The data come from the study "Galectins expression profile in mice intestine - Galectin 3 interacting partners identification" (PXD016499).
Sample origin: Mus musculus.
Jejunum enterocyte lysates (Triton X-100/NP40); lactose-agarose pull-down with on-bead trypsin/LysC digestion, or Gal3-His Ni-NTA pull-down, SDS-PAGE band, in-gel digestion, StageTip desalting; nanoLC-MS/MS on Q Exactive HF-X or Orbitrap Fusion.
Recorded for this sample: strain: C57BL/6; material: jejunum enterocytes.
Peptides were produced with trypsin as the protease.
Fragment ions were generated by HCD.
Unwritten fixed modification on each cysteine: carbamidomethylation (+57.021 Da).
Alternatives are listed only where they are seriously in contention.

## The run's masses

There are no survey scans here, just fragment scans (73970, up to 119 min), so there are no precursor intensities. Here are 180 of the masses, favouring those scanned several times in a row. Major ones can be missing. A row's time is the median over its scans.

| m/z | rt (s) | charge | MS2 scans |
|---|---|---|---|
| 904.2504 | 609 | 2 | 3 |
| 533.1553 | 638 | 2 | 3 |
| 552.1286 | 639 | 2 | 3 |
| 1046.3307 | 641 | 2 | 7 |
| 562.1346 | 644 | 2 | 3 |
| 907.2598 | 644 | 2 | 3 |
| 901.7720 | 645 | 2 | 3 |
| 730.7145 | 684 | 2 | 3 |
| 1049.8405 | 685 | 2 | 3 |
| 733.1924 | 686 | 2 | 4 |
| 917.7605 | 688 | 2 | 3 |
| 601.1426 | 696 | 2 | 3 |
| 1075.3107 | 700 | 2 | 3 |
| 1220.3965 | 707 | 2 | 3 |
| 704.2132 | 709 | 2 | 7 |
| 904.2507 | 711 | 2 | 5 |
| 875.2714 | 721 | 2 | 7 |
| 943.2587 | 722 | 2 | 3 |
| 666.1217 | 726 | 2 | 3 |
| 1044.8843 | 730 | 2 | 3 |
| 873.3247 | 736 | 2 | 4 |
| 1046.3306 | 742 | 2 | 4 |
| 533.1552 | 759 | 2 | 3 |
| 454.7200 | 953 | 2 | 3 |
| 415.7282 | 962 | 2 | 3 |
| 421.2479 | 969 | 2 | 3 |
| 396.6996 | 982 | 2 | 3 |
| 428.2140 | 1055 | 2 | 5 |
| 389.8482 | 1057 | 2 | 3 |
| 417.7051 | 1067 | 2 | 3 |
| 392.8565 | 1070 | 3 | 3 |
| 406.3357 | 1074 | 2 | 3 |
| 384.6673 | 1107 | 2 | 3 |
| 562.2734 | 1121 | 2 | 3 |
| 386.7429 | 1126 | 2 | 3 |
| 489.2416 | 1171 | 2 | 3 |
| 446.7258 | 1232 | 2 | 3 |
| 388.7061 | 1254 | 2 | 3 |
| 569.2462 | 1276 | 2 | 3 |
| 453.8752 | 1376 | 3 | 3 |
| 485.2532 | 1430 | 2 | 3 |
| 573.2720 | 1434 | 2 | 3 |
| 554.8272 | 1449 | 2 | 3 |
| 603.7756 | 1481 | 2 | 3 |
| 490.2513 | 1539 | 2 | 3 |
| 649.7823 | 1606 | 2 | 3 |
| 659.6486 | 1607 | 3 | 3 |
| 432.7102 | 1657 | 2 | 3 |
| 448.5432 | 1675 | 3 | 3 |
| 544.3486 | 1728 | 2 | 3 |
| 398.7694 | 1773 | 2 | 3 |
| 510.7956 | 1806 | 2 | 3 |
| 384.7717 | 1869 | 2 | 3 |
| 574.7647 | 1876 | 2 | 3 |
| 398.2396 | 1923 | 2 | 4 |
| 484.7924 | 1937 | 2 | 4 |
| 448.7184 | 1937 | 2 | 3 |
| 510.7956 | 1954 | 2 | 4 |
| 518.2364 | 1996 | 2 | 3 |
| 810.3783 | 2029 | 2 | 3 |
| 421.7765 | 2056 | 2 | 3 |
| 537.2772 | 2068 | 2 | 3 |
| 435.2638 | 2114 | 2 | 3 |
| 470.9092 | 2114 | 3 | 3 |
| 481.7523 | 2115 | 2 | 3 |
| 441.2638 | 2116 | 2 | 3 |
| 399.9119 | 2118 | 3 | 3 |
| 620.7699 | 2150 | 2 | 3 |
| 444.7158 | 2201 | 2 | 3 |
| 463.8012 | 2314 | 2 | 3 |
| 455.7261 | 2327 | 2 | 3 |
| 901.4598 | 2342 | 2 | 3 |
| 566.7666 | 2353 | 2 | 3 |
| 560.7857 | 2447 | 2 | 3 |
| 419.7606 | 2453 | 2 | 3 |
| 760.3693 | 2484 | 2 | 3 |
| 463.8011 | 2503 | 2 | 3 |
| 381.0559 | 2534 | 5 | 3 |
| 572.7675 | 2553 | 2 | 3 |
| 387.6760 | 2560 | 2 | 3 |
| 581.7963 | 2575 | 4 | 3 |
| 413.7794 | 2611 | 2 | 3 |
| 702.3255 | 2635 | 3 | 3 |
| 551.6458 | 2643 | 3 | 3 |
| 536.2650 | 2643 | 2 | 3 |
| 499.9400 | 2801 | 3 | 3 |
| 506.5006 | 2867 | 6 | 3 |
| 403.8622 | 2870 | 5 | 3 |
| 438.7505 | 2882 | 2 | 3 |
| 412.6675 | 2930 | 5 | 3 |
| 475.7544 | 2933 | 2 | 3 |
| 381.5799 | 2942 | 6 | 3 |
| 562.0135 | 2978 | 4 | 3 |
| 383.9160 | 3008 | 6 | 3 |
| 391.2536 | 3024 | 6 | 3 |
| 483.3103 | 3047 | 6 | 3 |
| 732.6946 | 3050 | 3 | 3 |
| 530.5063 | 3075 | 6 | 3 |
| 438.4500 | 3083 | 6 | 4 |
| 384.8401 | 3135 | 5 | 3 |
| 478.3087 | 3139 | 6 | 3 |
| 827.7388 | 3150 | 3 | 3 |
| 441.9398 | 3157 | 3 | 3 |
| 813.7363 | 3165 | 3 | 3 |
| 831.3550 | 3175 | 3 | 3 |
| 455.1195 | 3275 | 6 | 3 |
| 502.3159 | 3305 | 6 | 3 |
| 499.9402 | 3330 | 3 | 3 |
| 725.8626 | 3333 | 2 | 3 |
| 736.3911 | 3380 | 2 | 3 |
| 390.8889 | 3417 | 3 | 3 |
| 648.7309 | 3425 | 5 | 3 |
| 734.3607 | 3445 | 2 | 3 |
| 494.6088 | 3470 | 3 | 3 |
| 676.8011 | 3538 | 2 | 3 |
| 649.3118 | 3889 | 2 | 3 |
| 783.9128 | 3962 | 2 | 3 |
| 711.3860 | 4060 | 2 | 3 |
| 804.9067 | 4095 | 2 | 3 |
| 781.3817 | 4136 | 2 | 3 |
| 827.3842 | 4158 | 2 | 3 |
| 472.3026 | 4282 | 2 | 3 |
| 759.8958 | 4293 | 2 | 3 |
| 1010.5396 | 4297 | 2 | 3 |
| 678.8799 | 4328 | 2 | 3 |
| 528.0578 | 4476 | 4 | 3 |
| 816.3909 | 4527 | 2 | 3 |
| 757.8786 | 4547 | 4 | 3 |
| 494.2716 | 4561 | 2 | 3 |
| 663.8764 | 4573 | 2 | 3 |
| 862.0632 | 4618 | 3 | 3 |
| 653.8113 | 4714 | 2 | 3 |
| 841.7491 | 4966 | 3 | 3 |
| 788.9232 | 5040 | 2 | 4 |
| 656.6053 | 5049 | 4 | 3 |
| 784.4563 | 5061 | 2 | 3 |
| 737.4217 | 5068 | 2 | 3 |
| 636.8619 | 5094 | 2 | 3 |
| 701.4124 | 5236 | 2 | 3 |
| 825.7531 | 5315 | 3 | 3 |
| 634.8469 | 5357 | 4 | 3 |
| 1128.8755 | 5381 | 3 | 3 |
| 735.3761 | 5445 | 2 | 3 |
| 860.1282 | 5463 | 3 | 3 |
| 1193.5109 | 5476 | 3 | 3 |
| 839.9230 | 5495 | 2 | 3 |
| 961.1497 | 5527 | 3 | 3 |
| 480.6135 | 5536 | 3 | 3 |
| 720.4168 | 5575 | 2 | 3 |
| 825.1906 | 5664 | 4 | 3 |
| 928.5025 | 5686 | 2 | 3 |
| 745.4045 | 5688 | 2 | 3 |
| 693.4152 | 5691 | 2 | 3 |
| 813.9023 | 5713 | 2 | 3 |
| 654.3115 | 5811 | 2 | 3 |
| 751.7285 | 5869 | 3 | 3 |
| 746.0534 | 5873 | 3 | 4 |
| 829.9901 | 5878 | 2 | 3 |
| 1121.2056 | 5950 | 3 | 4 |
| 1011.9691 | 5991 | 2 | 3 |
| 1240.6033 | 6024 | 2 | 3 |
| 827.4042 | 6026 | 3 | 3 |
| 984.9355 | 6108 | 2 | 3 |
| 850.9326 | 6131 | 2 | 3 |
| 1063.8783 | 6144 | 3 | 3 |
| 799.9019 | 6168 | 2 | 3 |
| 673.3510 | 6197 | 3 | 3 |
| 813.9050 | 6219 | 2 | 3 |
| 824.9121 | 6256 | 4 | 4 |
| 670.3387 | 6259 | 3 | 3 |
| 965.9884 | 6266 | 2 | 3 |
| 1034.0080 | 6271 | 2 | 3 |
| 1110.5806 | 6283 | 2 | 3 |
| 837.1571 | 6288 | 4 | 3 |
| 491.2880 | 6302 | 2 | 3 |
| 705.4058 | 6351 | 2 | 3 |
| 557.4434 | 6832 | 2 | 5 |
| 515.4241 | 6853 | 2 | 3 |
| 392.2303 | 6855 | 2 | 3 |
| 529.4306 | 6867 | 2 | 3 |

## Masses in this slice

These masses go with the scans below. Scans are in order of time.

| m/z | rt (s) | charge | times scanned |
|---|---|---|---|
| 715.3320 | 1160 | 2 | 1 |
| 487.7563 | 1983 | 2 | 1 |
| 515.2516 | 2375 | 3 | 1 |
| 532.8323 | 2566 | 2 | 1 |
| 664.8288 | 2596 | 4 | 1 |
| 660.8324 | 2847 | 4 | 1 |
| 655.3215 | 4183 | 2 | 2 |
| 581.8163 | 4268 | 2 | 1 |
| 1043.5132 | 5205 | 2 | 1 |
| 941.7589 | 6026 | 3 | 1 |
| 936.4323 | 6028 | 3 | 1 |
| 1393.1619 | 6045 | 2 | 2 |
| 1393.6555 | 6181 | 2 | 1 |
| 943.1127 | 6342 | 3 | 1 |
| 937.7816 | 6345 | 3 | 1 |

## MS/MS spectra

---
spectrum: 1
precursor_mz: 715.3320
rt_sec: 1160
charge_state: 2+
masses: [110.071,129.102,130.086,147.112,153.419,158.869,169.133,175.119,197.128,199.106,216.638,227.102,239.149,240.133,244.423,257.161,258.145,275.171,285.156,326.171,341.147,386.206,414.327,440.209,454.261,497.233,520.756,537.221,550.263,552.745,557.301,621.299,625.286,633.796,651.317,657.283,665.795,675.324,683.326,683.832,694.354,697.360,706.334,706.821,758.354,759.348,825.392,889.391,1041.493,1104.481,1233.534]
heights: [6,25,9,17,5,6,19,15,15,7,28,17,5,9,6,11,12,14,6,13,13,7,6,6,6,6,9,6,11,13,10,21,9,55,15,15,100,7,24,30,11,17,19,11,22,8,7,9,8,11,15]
First choice: VPENTMHAM[Oxidation]QQK
How sure: 99%
Peak identities: 147.112: y1 +K, 275.171: y2 +Q, 550.263: y4 +M[Oxidation]Q, 621.299: y5 +A, 758.354: y6 +H, 889.391: y7 +M, 1104.481: y9 +NT, 552.745: y9^2+, 1233.534: y10 +E, 665.795: y11^2+ +P, 197.128: b2 +VP, 326.171: b3 +E, 440.209: b4 +N, 129.102: y1-18, 130.086: y1-17, 257.161: y2-18, 258.145: y2-17, 386.206: y3-17, 557.301: y5-64, 694.354: y6-64, 633.796: y11-64^2+, 657.283: y11-17^2+, 169.133: a2, 683.326: prec-64^2+, 706.334: prec-18^2+, 706.821: prec-17^2+, 199.106: int. PE-28, 227.102: int. PE, 341.147: int. PEN, 110.071: imm H, 683.832: prec-64^2+ isotope

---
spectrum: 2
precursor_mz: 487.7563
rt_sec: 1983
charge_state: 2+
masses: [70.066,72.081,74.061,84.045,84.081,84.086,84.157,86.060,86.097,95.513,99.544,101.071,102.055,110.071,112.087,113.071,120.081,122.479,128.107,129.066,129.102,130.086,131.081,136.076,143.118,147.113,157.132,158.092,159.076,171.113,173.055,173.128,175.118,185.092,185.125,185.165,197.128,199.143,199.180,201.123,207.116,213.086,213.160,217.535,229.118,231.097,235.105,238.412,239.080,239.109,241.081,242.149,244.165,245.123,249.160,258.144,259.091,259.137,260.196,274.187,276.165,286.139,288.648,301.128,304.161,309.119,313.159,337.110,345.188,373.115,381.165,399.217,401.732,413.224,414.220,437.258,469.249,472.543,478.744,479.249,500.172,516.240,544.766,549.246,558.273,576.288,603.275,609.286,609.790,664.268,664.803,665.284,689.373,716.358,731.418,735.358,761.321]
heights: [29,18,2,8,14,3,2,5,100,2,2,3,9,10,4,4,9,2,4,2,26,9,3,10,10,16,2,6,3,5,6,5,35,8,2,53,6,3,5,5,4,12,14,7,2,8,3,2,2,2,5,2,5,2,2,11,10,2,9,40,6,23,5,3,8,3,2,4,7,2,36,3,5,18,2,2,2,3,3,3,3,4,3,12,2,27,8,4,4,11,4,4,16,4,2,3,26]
First choice: DGLLYHTR
How sure: 99%
Peak identities: 175.118: y1 +R, 276.165: y2 +T, 413.224: y3 +H, 576.288: y4 +Y, 288.648: y4^2+, 689.373: y5 +L, 345.188: y5^2+, 401.732: y6^2+ +L, 173.055: b2 +DG, 286.139: b3 +L, 399.217: b4 +L, 158.092: y1-17, 259.137: y2-17, 558.273: y4-18, 258.144: a3, 478.744: prec-18^2+, 74.061: imm T, 86.097: imm L/I, 110.071: imm H, 112.087: imm R-17, 136.076: imm Y, 479.249: prec-18^2+ isotope

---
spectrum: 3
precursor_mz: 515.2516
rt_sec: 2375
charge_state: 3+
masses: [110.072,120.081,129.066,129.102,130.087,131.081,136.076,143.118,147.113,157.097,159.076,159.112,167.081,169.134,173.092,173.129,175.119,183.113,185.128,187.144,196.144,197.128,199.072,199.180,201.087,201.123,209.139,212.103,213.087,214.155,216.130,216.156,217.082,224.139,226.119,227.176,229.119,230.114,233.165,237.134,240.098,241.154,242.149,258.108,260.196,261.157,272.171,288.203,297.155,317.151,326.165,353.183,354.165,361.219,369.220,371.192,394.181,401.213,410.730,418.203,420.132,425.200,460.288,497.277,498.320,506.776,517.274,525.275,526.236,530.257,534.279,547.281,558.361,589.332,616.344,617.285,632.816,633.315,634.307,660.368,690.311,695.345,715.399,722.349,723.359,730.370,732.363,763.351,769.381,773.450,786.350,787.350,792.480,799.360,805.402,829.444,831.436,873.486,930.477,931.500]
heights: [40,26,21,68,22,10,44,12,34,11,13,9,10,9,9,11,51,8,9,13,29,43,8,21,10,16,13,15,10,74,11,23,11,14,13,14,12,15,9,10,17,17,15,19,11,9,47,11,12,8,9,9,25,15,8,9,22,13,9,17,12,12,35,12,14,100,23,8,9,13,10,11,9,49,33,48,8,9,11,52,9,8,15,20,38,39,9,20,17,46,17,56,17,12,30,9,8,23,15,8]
First choice: M[Oxidation]SEIHTVLSEEPR
How sure: 90%
Peak identities: 175.119: y1 +R, 272.171: y2 +P, 401.213: y3 +E, 530.257: y4 +E, 617.285: y5 +S, 730.370: y6 +L, 829.444: y7 +V, 930.477: y8 +T, 534.279: y9^2+ +H, 525.275: y9-18^2+, 110.072: imm H

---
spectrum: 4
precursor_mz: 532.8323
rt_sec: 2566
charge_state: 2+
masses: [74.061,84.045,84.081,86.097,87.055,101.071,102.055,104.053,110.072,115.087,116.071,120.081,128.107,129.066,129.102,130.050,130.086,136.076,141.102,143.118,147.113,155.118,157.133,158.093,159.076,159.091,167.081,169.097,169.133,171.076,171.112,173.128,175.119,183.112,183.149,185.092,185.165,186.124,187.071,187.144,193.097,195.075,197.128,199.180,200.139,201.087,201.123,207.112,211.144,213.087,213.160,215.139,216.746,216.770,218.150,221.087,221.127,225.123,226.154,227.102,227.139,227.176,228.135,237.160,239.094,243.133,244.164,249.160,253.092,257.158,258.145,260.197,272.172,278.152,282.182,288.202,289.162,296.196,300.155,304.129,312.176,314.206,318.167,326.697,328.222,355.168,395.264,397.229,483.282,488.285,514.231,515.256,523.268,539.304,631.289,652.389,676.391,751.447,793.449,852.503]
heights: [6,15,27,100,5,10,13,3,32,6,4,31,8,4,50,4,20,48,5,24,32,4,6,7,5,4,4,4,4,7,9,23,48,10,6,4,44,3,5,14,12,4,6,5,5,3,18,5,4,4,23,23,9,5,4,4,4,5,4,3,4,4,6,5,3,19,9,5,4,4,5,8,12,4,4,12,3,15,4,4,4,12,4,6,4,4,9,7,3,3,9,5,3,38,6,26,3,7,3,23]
First choice: IVTVLGAVHR
How sure: 99%
Peak identities: 175.119: y1 +R, 312.176: y2 +H, 539.304: y5 +GAV, 652.389: y6 +L, 326.697: y6^2+, 852.503: y8 +TV, 213.160: b2 +IV, 314.206: b3 +T, 158.093: y1-17, 296.196: b3-18, 395.264: b4-18, 185.165: a2, 228.135: int. GAV, 74.061: imm T, 86.097: imm L/I, 110.072: imm H

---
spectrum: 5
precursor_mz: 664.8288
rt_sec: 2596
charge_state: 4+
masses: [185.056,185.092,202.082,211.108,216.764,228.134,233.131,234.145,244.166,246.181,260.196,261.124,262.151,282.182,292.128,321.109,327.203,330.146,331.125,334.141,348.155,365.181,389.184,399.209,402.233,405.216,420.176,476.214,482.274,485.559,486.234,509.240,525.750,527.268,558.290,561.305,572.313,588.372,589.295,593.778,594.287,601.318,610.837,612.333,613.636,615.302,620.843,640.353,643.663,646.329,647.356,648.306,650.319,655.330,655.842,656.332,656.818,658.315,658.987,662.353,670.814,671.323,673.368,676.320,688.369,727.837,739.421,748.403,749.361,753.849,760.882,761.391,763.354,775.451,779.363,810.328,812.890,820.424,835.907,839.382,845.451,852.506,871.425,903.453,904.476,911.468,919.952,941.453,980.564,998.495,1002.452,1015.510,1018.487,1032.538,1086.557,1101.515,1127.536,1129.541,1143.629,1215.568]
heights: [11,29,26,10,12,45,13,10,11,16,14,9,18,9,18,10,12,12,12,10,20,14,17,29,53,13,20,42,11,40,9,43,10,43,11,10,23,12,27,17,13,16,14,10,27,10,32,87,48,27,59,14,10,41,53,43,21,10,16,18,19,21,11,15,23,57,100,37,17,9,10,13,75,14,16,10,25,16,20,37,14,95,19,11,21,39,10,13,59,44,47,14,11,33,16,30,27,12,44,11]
First choice: GRPAPGFHHGDGPGNAVQEIM[Oxidation]IPASK
How sure: 90%
Peak identities: 234.145: y2 +SK, 402.233: y4 +PA, 662.353: y6 +M[Oxidation]I, 904.476: y8 +EI, 1032.538: y9 +Q, 820.424: b8, 1129.541: b11 +HGD, 593.778: b12^2+ +G, 670.814: b14^2+ +PG, 727.837: b15^2+ +N, 485.559: b15^3+, 763.354: b16^2+ +A, 509.240: b16^3+, 812.890: b17^2+ +V, 1015.510: y9-17
Further peaks fit a co-eluting peptide: SPYQLVLQHSR (2+), giving 185.092: b2, 262.151: y2, 348.155: b3, 399.209: y3, 476.214: b4, 527.268: y4, 589.295: b5, 640.353: y5, 688.369: b6, 739.421: y6, 852.506: y7, 980.564: y8, 1143.629: y9

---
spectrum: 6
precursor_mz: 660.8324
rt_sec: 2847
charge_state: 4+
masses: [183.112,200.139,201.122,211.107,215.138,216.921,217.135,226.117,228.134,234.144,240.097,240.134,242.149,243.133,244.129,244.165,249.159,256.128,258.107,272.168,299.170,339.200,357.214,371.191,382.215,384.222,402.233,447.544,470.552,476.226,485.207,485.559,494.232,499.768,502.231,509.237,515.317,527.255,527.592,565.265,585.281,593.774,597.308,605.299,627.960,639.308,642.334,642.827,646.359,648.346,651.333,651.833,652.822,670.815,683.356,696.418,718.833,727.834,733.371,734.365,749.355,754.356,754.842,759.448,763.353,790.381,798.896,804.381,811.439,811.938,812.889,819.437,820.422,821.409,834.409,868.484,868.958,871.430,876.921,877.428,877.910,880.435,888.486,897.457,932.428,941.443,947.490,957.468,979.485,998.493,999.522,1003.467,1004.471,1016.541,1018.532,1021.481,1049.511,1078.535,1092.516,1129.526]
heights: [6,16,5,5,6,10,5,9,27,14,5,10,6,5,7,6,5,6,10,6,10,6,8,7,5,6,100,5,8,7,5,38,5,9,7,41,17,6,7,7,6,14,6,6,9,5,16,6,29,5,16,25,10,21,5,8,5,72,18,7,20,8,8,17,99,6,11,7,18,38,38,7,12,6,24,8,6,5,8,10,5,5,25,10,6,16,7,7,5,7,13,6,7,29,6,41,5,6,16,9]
Relative to scan 5, this peptide measures about 15.99 Da lighter. Shared peaks include scan 5's b14^2+, b15^2+, b15^3+, b16^2+, b16^3+, b17^2+, y2 and y4. Shifted by that mass: scan 5's y6 to 646.359, y8 to 888.486, y9 to 1016.541.
First choice: GRPAPGFHHGDGPGNAVQEIMIPASK
How sure: 99%
Peak identities: 234.144: y2 +SK, 402.233: y4 +PA, 515.317: y5 +I, 646.359: y6 +M, 759.448: y7 +I, 888.486: y8 +E, 1016.541: y9 +Q, 979.485: y19^2+, 382.215: b4, 683.356: b7 +PGF, 820.422: b8 +H, 957.468: b9 +H, 1129.526: b11 +GD, 565.265: b11^2+, 593.774: b12^2+ +G, 670.815: b14^2+ +PG, 447.544: b14^3+, 727.834: b15^2+ +N, 485.559: b15^3+, 763.353: b16^2+ +A, 509.237: b16^3+, 812.889: b17^2+ +V, 876.921: b18^2+ +Q, 941.443: b19^2+ +E, 627.960: b19^3+, 384.222: y4-18, 249.159: y5-18^2+, 999.522: y9-17, 499.768: y9-18^2+, 642.334: y12-17^2+, 718.833: b15-18^2+, 754.356: b16-18^2+, 754.842: b16-17^2+, 804.381: b17-17^2+, 932.428: b19-18^2+, 200.139: int. VQ-28, 215.138: int. EI-28, 226.117: int. APG, 228.134: int. VQ, 240.097: int. QE-18, 243.133: int. EI, 256.128: int. PAS, 258.107: int. QE, 299.170: int. AVQ, 371.191: int. QEI, 502.231: int. QEIM, 877.428: b18^2+ isotope

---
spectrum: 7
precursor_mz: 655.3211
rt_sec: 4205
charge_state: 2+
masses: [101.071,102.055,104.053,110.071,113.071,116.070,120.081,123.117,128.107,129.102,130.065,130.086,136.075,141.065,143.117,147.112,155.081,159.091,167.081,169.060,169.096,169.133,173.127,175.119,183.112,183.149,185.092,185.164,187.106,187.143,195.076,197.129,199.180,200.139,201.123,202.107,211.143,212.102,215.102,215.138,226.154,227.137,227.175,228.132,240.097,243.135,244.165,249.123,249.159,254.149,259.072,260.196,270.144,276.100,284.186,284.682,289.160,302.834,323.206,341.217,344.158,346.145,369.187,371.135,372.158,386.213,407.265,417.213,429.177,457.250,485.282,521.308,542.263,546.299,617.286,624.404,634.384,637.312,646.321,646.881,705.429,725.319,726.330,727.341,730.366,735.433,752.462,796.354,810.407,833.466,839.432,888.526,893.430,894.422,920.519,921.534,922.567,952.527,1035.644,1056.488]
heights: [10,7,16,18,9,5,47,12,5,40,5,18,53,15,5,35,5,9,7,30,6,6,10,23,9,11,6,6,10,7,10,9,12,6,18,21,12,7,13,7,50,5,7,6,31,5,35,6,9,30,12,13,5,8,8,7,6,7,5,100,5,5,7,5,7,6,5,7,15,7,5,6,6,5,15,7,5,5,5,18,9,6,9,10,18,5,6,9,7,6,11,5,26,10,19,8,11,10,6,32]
First choice: [Delta:H(2)C(2)]-NIYYLCAPNR
How sure: 85%
Peak identities: 175.119: y1 +R, 289.160: y2 +N, 386.213: y3 +P, 457.250: y4 +A, 617.286: y5 +C, 730.366: y6 +L, 893.430: y7 +Y, 1056.488: y8 +Y, 141.065: b1 +[Delta:H(2)C(2)]-N, 254.149: b2 +I, 417.213: b3 +Y, 369.187: y3-17, 113.071: a1, 226.154: a2, 646.321: prec-18^2+, 136.075: imm Y

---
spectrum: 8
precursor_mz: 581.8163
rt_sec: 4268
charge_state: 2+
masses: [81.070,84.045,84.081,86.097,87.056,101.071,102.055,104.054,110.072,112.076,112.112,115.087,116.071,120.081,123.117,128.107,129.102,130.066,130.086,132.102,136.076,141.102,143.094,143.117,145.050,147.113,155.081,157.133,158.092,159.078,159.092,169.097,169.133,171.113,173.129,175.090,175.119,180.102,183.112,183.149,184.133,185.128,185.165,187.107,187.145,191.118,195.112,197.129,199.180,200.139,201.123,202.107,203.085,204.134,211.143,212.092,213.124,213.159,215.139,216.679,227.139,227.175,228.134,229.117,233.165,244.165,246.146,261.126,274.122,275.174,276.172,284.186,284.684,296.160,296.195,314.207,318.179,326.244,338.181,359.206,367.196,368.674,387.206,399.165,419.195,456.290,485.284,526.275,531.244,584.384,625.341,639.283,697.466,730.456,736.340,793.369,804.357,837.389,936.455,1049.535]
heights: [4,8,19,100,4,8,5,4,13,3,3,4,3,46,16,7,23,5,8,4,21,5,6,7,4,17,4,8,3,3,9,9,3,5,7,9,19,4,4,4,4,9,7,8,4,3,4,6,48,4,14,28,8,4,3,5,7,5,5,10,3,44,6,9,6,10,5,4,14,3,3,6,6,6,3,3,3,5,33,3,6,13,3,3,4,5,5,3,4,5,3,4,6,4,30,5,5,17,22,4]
First choice: ILVTPWDYR
How sure: 99%
Peak identities: 175.119: y1 +R, 338.181: y2 +Y, 639.283: y4 +WD, 736.340: y5 +P, 368.674: y5^2+, 837.389: y6 +T, 419.195: y6^2+, 936.455: y7 +V, 1049.535: y8 +L, 227.175: b2 +IL, 326.244: b3 +V, 158.092: y1-17, 199.180: a2, 296.195: int. LVT-18, 314.207: int. LVT, 399.165: int. PWD, 86.097: imm L/I, 136.076: imm Y, 159.092: imm W

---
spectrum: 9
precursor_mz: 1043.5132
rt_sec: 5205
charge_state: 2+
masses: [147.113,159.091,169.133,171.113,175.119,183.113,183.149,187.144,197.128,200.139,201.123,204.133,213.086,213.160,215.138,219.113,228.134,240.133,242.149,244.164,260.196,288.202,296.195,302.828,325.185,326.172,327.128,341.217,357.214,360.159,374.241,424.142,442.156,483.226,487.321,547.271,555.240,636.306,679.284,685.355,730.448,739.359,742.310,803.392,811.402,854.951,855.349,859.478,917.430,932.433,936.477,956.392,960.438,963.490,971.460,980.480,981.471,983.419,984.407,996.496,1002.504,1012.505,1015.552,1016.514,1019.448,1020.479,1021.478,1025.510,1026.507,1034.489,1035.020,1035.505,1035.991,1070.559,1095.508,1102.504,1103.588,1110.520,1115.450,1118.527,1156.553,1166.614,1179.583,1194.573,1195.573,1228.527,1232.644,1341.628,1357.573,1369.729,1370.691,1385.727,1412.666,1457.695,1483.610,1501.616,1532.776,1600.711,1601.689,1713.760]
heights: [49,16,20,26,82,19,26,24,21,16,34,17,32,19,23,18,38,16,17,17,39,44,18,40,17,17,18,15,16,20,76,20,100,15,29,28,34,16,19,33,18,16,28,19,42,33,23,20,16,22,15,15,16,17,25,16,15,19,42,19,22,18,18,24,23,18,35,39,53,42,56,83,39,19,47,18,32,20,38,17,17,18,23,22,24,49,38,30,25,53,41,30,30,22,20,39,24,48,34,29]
First choice: VLAEGGFAFVYEAQDLGSGR
How sure: 90%
Peak identities: 175.119: y1 +R, 803.392: y8, 932.433: y9 +E, 1095.508: y10 +Y, 1194.573: y11 +V, 1341.628: y12 +F, 1412.666: y13 +A, 213.160: b2 +VL, 1034.489: prec-18^2+, 1035.020: prec-17^2+, 1195.573: y11 isotope

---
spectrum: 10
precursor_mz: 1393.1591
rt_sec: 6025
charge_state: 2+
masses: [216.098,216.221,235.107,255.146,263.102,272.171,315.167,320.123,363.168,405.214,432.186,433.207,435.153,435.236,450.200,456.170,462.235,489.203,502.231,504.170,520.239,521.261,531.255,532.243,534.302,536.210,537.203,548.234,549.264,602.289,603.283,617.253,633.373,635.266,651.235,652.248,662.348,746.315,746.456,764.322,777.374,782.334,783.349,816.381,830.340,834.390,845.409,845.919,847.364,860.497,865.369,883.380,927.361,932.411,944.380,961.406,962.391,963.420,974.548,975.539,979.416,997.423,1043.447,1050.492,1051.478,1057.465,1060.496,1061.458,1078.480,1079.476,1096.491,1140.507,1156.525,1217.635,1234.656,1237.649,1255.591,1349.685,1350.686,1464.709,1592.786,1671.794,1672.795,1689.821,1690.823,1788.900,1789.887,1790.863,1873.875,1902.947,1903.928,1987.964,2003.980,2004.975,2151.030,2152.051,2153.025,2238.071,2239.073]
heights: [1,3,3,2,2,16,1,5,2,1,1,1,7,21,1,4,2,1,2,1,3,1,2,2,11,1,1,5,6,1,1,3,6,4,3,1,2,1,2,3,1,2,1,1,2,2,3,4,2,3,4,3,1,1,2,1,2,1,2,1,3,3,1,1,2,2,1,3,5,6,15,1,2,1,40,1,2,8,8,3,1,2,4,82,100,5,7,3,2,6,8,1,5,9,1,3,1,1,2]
First choice: DFGDLSFTNVPQDDPYNNLVVYPR
How sure: 99%
Peak identities: 272.171: y2 +PR, 435.236: y3 +Y, 534.302: y4 +V, 633.373: y5 +V, 746.456: y6 +L, 860.497: y7 +N, 974.548: y8 +N, 1234.656: y10 +PY, 1349.685: y11 +D, 1464.709: y12 +D, 1689.821: y14 +PQ, 845.409: y14^2+, 1788.900: y15 +V, 1902.947: y16 +N, 2003.980: y17 +T, 2151.030: y18 +F, 2238.071: y19 +S, 263.102: b2 +DF, 320.123: b3 +G, 435.153: b4 +D, 548.234: b5 +L, 635.266: b6 +S, 782.334: b7 +F, 883.380: b8 +T, 997.423: b9 +N, 1096.491: b10 +V, 255.146: y2-17, 1217.635: y10-17, 1672.795: y14-17, 617.253: b6-18, 764.322: b7-18, 865.369: b8-18, 979.416: b9-18, 1078.480: b10-18, 1079.476: b10-17, 235.107: a2, 520.239: a5, 216.098: int. TN, 315.167: int. TNV, 363.168: int. FTN, 433.207: int. FGDL, 450.200: int. SFTN, 456.170: int. PQDD, 462.235: int. FTNV, 602.289: int. PYNNL, 1350.686: y11 isotope, 1690.823: y14 isotope, 2004.975: y17 isotope, 2152.051: y18 isotope, 2239.073: y19 isotope

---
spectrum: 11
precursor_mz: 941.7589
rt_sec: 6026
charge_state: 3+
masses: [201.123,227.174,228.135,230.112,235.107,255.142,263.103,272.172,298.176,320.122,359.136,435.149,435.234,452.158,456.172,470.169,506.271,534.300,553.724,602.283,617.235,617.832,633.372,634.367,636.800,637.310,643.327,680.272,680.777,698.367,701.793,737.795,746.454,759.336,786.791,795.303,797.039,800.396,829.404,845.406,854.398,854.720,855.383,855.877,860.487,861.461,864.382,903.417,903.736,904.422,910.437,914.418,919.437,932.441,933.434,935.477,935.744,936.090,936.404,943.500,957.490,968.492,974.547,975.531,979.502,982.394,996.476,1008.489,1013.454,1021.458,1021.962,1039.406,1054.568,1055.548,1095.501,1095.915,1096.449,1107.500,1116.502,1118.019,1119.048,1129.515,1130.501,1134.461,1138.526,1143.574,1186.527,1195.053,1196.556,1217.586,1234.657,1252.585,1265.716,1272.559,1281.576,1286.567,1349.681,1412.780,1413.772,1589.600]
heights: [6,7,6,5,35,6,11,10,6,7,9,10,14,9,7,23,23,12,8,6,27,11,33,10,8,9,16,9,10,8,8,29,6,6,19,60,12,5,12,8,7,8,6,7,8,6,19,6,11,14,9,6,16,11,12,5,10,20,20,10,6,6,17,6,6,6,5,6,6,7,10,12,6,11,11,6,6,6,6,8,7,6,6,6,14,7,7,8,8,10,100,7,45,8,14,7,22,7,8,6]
Against scan 10, the neutral mass is about 37.95 Da heavier. The peaks in common include scan 10's y3, y4, y5, y6, y7, y8, y10 and y11. Shifted by that mass, divided by the ion's charge: scan 10's y14^2+ to 864.382.
First choice: DFGDLSFTNVPQDDPYNNLVVYPR, carrying a calcium ion in place of two protons (+37.947 Da) at an undetermined site
How sure: 90%
Peak identities: 272.172: y2 +PR, 435.234: y3 +Y, 534.300: y4 +V, 633.372: y5 +V, 746.454: y6 +L, 860.487: y7 +N, 974.547: y8 +N, 1234.657: y10 +PY, 617.832: y10^2+, 1349.681: y11 +D, 864.382: y14^2+ +PQD[Cation:Ca], 1021.458: y17^2+ +TNV, 1138.526: y19^2+ +SF, 1195.053: y20^2+ +L, 1252.585: y21^2+ +D, 903.417: y23^3+ +FG, 263.103: b2 +DF, 320.122: b3 +G, 435.149: b4 +D, 1589.600: b14, 255.142: y2-17, 855.383: y14-18^2+, 855.877: y14-17^2+, 1129.515: y19-18^2+, 1186.527: y20-17^2+, 1272.559: y22-17^2+, 235.107: a2, 935.744: prec-18^3+, 936.090: prec-17^3+, 1021.962: y17^2+ isotope

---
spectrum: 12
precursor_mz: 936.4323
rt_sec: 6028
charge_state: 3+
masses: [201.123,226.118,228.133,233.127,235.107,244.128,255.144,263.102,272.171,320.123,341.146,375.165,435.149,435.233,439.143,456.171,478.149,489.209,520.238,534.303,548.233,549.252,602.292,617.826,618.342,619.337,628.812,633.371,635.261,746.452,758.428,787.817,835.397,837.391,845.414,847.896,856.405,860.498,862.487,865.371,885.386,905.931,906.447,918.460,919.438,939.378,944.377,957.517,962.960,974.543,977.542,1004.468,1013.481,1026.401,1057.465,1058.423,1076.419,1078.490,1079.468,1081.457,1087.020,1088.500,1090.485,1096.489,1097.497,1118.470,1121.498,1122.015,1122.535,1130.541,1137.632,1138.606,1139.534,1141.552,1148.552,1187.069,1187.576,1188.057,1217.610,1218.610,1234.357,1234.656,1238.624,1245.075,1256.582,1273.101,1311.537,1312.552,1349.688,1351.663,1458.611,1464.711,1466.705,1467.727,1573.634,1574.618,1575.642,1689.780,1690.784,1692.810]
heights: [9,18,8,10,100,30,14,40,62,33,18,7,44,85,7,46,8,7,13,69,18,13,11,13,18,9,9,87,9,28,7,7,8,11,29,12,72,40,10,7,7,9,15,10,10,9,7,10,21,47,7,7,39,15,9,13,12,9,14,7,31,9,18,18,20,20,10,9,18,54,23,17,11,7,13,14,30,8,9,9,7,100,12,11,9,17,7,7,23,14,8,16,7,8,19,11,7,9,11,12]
Against scan 10, this peptide measures about 21.97 Da heavier. The peaks in common include scan 10's y3, y4, y5, y6, y7, y8, y10 and y11. Shifted by that mass, divided by the ion's charge: that scan's y14^2+ to 856.405.
First choice: DFGDLSFTNVPQDDPYNNLVVYPR and a sodium ion in place of a proton (+21.982 Da), position not fixed by the fragments
How sure: 90%
Peak identities: 272.171: y2 +PR, 435.233: y3 +Y, 534.303: y4 +V, 633.371: y5 +V, 746.452: y6 +L, 860.498: y7 +N, 974.543: y8 +N, 1234.656: y10 +PY, 617.826: y10^2+, 1349.688: y11 +D, 856.405: y14^2+ +PQD[Cation:Na], 905.931: y15^2+ +V, 962.960: y16^2+ +N, 1013.481: y17^2+ +T, 1087.020: y18^2+ +F, 1130.541: y19^2+ +S, 1187.069: y20^2+ +L, 1273.101: y22^2+ +GD, 263.102: b2 +DF, 320.123: b3 +G, 435.149: b4 +D, 548.233: b5 +L, 635.261: b6 +S, 1096.489: b10, 1458.611: b13 +PQD[Cation:Na], 1573.634: b14 +D, 255.144: y2-17, 957.517: y8-17, 847.896: y14-17^2+, 1004.468: y17-18^2+, 1122.015: y19-17^2+, 865.371: b8-18, 1078.490: b10-18, 1079.468: b10-17, 235.107: a2, 520.238: a5, 201.123: int. LS, 226.118: int. PQ, 228.133: int. NL, 375.165: int. PYN, 478.149: int. PQD[Cation:Na]D, 489.209: int. PYNN, 602.292: int. PYNNL, 1097.497: b10 isotope, 1187.576: y20^2+ isotope

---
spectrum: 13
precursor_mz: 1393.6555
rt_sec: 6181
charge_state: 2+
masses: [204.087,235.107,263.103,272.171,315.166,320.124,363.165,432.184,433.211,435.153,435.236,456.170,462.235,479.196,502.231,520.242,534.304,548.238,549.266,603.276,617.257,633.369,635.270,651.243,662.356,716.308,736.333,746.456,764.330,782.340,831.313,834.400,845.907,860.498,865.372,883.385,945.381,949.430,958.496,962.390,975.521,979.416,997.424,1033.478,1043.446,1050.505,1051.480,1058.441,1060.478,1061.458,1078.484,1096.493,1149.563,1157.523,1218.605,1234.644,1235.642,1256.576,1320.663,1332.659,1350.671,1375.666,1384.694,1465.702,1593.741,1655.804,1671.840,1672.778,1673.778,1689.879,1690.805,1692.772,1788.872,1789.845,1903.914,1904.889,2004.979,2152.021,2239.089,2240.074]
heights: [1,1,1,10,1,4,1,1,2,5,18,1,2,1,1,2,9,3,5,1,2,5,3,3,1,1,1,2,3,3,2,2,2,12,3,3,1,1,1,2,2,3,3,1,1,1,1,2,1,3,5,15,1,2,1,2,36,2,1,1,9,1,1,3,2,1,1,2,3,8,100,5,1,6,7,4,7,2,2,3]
Compared with scan 10, this peptide measures about 0.99 Da heavier. Shared peaks include that scan's b9, b10, y2, y3, y4, y5, y6 and y7. Shifted by that mass: scan 10's y8 to 975.521, y10 to 1235.642, y11 to 1350.671, y12 to 1465.702, y14 to 1690.805.
First choice: DFGDLSFTNVPQDDPYN[Deamidated]NLVVYPR
How sure: 98%
Peak identities: 272.171: y2 +PR, 435.236: y3 +Y, 534.304: y4 +V, 633.369: y5 +V, 746.456: y6 +L, 860.498: y7 +N, 975.521: y8 +N[Deamidated], 1235.642: y10 +PY, 1350.671: y11 +D, 1465.702: y12 +D, 1593.741: y13 +Q, 1690.805: y14 +P, 845.907: y14^2+, 1903.914: y16 +NV, 2004.979: y17 +T, 2152.021: y18 +F, 2239.089: y19 +S, 263.103: b2 +DF, 320.124: b3 +G, 435.153: b4 +D, 548.238: b5 +L, 635.270: b6 +S, 782.340: b7 +F, 883.385: b8 +T, 997.424: b9 +N, 1096.493: b10 +V, 958.496: y8-17, 1218.605: y10-17, 1332.659: y11-18, 1672.778: y14-18, 1673.778: y14-17, 617.257: b6-18, 764.330: b7-18, 865.372: b8-18, 979.416: b9-18, 1078.484: b10-18, 235.107: a2, 520.242: a5, 315.166: int. TNV, 363.165: int. FTN, 433.211: int. FGDL, 456.170: int. PQDD, 462.235: int. FTNV, 603.276: int. PYN[Deamidated]NL, 2240.074: y19 isotope

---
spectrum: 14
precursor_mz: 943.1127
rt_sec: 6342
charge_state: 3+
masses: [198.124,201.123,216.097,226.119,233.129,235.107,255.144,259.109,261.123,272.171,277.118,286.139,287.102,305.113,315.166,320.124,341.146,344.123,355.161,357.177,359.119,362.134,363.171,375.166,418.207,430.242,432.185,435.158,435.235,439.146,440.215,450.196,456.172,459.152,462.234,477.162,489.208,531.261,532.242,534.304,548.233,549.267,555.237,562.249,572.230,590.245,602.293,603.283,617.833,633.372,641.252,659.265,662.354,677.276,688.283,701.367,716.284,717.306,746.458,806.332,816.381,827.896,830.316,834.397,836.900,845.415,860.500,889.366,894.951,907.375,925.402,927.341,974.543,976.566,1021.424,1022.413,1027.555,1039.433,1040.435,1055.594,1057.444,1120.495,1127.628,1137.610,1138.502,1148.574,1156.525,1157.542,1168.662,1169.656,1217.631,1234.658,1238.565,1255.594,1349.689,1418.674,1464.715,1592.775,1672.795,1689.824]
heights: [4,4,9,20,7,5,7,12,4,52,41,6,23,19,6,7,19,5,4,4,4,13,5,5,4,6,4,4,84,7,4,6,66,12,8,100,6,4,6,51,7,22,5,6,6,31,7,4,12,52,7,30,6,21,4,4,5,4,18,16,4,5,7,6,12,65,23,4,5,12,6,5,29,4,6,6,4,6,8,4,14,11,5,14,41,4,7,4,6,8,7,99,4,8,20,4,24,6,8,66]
Compared with scan 10, the neutral mass is about 42.01 Da heavier. The peaks in common include scan 10's y6, y7, y8, y10, y11, y12, y14 and y14^2+. Moved by the same mass: that scan's b2 to 305.113, b3 to 362.134, b4 to 477.162, b5 to 590.245, b6 to 677.276.
First choice: [Acetyl]-DFGDLSFTNVPQDDPYNNLVVYPR
How sure: 65%
Peak identities: 272.171: y2 +PR, 435.235: y3 +Y, 534.304: y4 +V, 633.372: y5 +V, 746.458: y6 +L, 860.500: y7 +N, 974.543: y8 +N, 1137.610: y9 +Y, 1234.658: y10 +P, 617.833: y10^2+, 1349.689: y11 +D, 1464.715: y12 +D, 1592.775: y13 +Q, 1689.824: y14 +P, 845.415: y14^2+, 894.951: y15^2+ +V, 305.113: b2 +[Acetyl]-DF, 362.134: b3 +G, 477.162: b4 +D, 590.245: b5 +L, 677.276: b6 +S, 925.402: b8 +FT, 1039.433: b9 +N, 1138.502: b10 +V, 255.144: y2-17, 418.207: y3-17, 1217.631: y10-17, 1672.795: y14-17, 836.900: y14-17^2+, 287.102: b2-18, 344.123: b3-18, 459.152: b4-18, 572.230: b5-18, 659.265: b6-18, 806.332: b7-18, 907.375: b8-18, 1021.424: b9-18, 1022.413: b9-17, 1120.495: b10-18, 277.118: a2, 562.249: a5, 198.124: int. PQ-28, 201.123: int. LS, 216.097: int. TN, 226.119: int. PQ, 233.129: int. PY-28, 235.107: int. SF, 261.123: int. PY, 286.139: int. GDL, 315.166: int. TNV, 320.124: int. FGD, 341.146: int. PQD, 359.119: int. QDD, 375.166: int. PYN, 440.215: int. VPQD, 450.196: int. SFTN, 456.172: int. PQDD, 462.234: int. FTNV, 489.208: int. PYNN, 602.293: int. PYNNL, 716.284: int. PQDDPY

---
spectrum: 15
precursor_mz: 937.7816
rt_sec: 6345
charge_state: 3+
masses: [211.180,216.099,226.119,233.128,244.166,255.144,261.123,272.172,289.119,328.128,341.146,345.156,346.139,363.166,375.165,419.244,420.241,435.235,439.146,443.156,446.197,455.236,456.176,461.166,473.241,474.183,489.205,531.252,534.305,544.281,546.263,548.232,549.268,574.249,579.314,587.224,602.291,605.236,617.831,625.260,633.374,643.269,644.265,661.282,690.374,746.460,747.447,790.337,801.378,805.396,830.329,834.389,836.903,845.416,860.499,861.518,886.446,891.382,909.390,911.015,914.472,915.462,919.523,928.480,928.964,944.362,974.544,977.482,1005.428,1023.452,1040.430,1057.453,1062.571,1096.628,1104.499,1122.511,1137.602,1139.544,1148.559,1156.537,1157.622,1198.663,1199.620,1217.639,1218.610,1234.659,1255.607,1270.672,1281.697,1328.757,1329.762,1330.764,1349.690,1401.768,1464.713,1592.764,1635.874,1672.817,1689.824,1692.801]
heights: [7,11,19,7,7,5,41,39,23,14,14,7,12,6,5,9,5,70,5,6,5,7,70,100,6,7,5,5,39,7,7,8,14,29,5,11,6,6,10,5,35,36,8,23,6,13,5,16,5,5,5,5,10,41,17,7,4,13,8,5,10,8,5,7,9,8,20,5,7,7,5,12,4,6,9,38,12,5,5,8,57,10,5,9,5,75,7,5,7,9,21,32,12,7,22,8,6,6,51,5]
Against scan 10, the neutral mass is about 26.02 Da heavier. The peaks in common include that scan's y6, y7, y8, y10, y11, y12, y14 and y14^2+. Moved by the same mass: scan 10's b2 to 289.119, b3 to 346.139, b4 to 461.166, b5 to 574.249, b6 to 661.282.
First choice: [Delta:H(2)C(2)]-DFGDLSFTNVPQDDPYNNLVVYPR
How sure: 80%
Peak identities: 272.172: y2 +PR, 435.235: y3 +Y, 534.305: y4 +V, 633.374: y5 +V, 746.460: y6 +L, 860.499: y7 +N, 974.544: y8 +N, 1137.602: y9 +Y, 1234.659: y10 +P, 617.831: y10^2+, 1349.690: y11 +D, 1464.713: y12 +D, 1592.764: y13 +Q, 1689.824: y14 +P, 845.416: y14^2+, 289.119: b2 +[Delta:H(2)C(2)]-DF, 346.139: b3 +G, 461.166: b4 +D, 574.249: b5 +L, 661.282: b6 +S, 909.390: b8 +FT, 1023.452: b9 +N, 1122.511: b10 +V, 255.144: y2-17, 1217.639: y10-17, 1672.817: y14-17, 836.903: y14-17^2+, 886.446: y15-17^2+, 328.128: b3-18, 443.156: b4-18, 643.269: b6-18, 790.337: b7-18, 891.382: b8-18, 1005.428: b9-18, 1104.499: b10-18, 261.123: a2, 216.099: int. TN, 226.119: int. PQ, 341.146: int. PQD, 345.156: int. FTN-18, 363.166: int. FTN, 375.165: int. PYN, 456.176: int. PQDD, 602.291: int. PYNNL

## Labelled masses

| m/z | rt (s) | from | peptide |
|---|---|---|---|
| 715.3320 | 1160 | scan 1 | VPENTMHAM[Oxidation]QQK |
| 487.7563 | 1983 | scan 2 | DGLLYHTR |
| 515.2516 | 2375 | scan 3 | M[Oxidation]SEIHTVLSEEPR |
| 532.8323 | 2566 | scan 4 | IVTVLGAVHR |
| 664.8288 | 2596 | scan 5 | GRPAPGFHHGDGPGNAVQEIM[Oxidation]IPASK |
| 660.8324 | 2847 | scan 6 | GRPAPGFHHGDGPGNAVQEIMIPASK |
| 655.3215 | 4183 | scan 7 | [Delta:H(2)C(2)]-NIYYLCAPNR |
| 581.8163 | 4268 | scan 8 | ILVTPWDYR |
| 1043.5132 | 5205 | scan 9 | VLAEGGFAFVYEAQDLGSGR |
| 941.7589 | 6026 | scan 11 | DFGDLSFTNVPQDDPYNNLVVYPR with a calcium ion in place of two protons (+37.947 Da); the site is not settled |
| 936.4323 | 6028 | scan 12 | DFGDLSFTNVPQDDPYNNLVVYPR and a sodium ion in place of a proton (+21.982 Da), position not fixed by the fragments |
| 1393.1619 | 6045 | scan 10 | DFGDLSFTNVPQDDPYNNLVVYPR |
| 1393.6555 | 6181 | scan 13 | DFGDLSFTNVPQDDPYN[Deamidated]NLVVYPR |
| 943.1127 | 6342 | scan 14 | [Acetyl]-DFGDLSFTNVPQDDPYNNLVVYPR (uncertain) |
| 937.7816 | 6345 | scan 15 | [Delta:H(2)C(2)]-DFGDLSFTNVPQDDPYNNLVVYPR (uncertain) |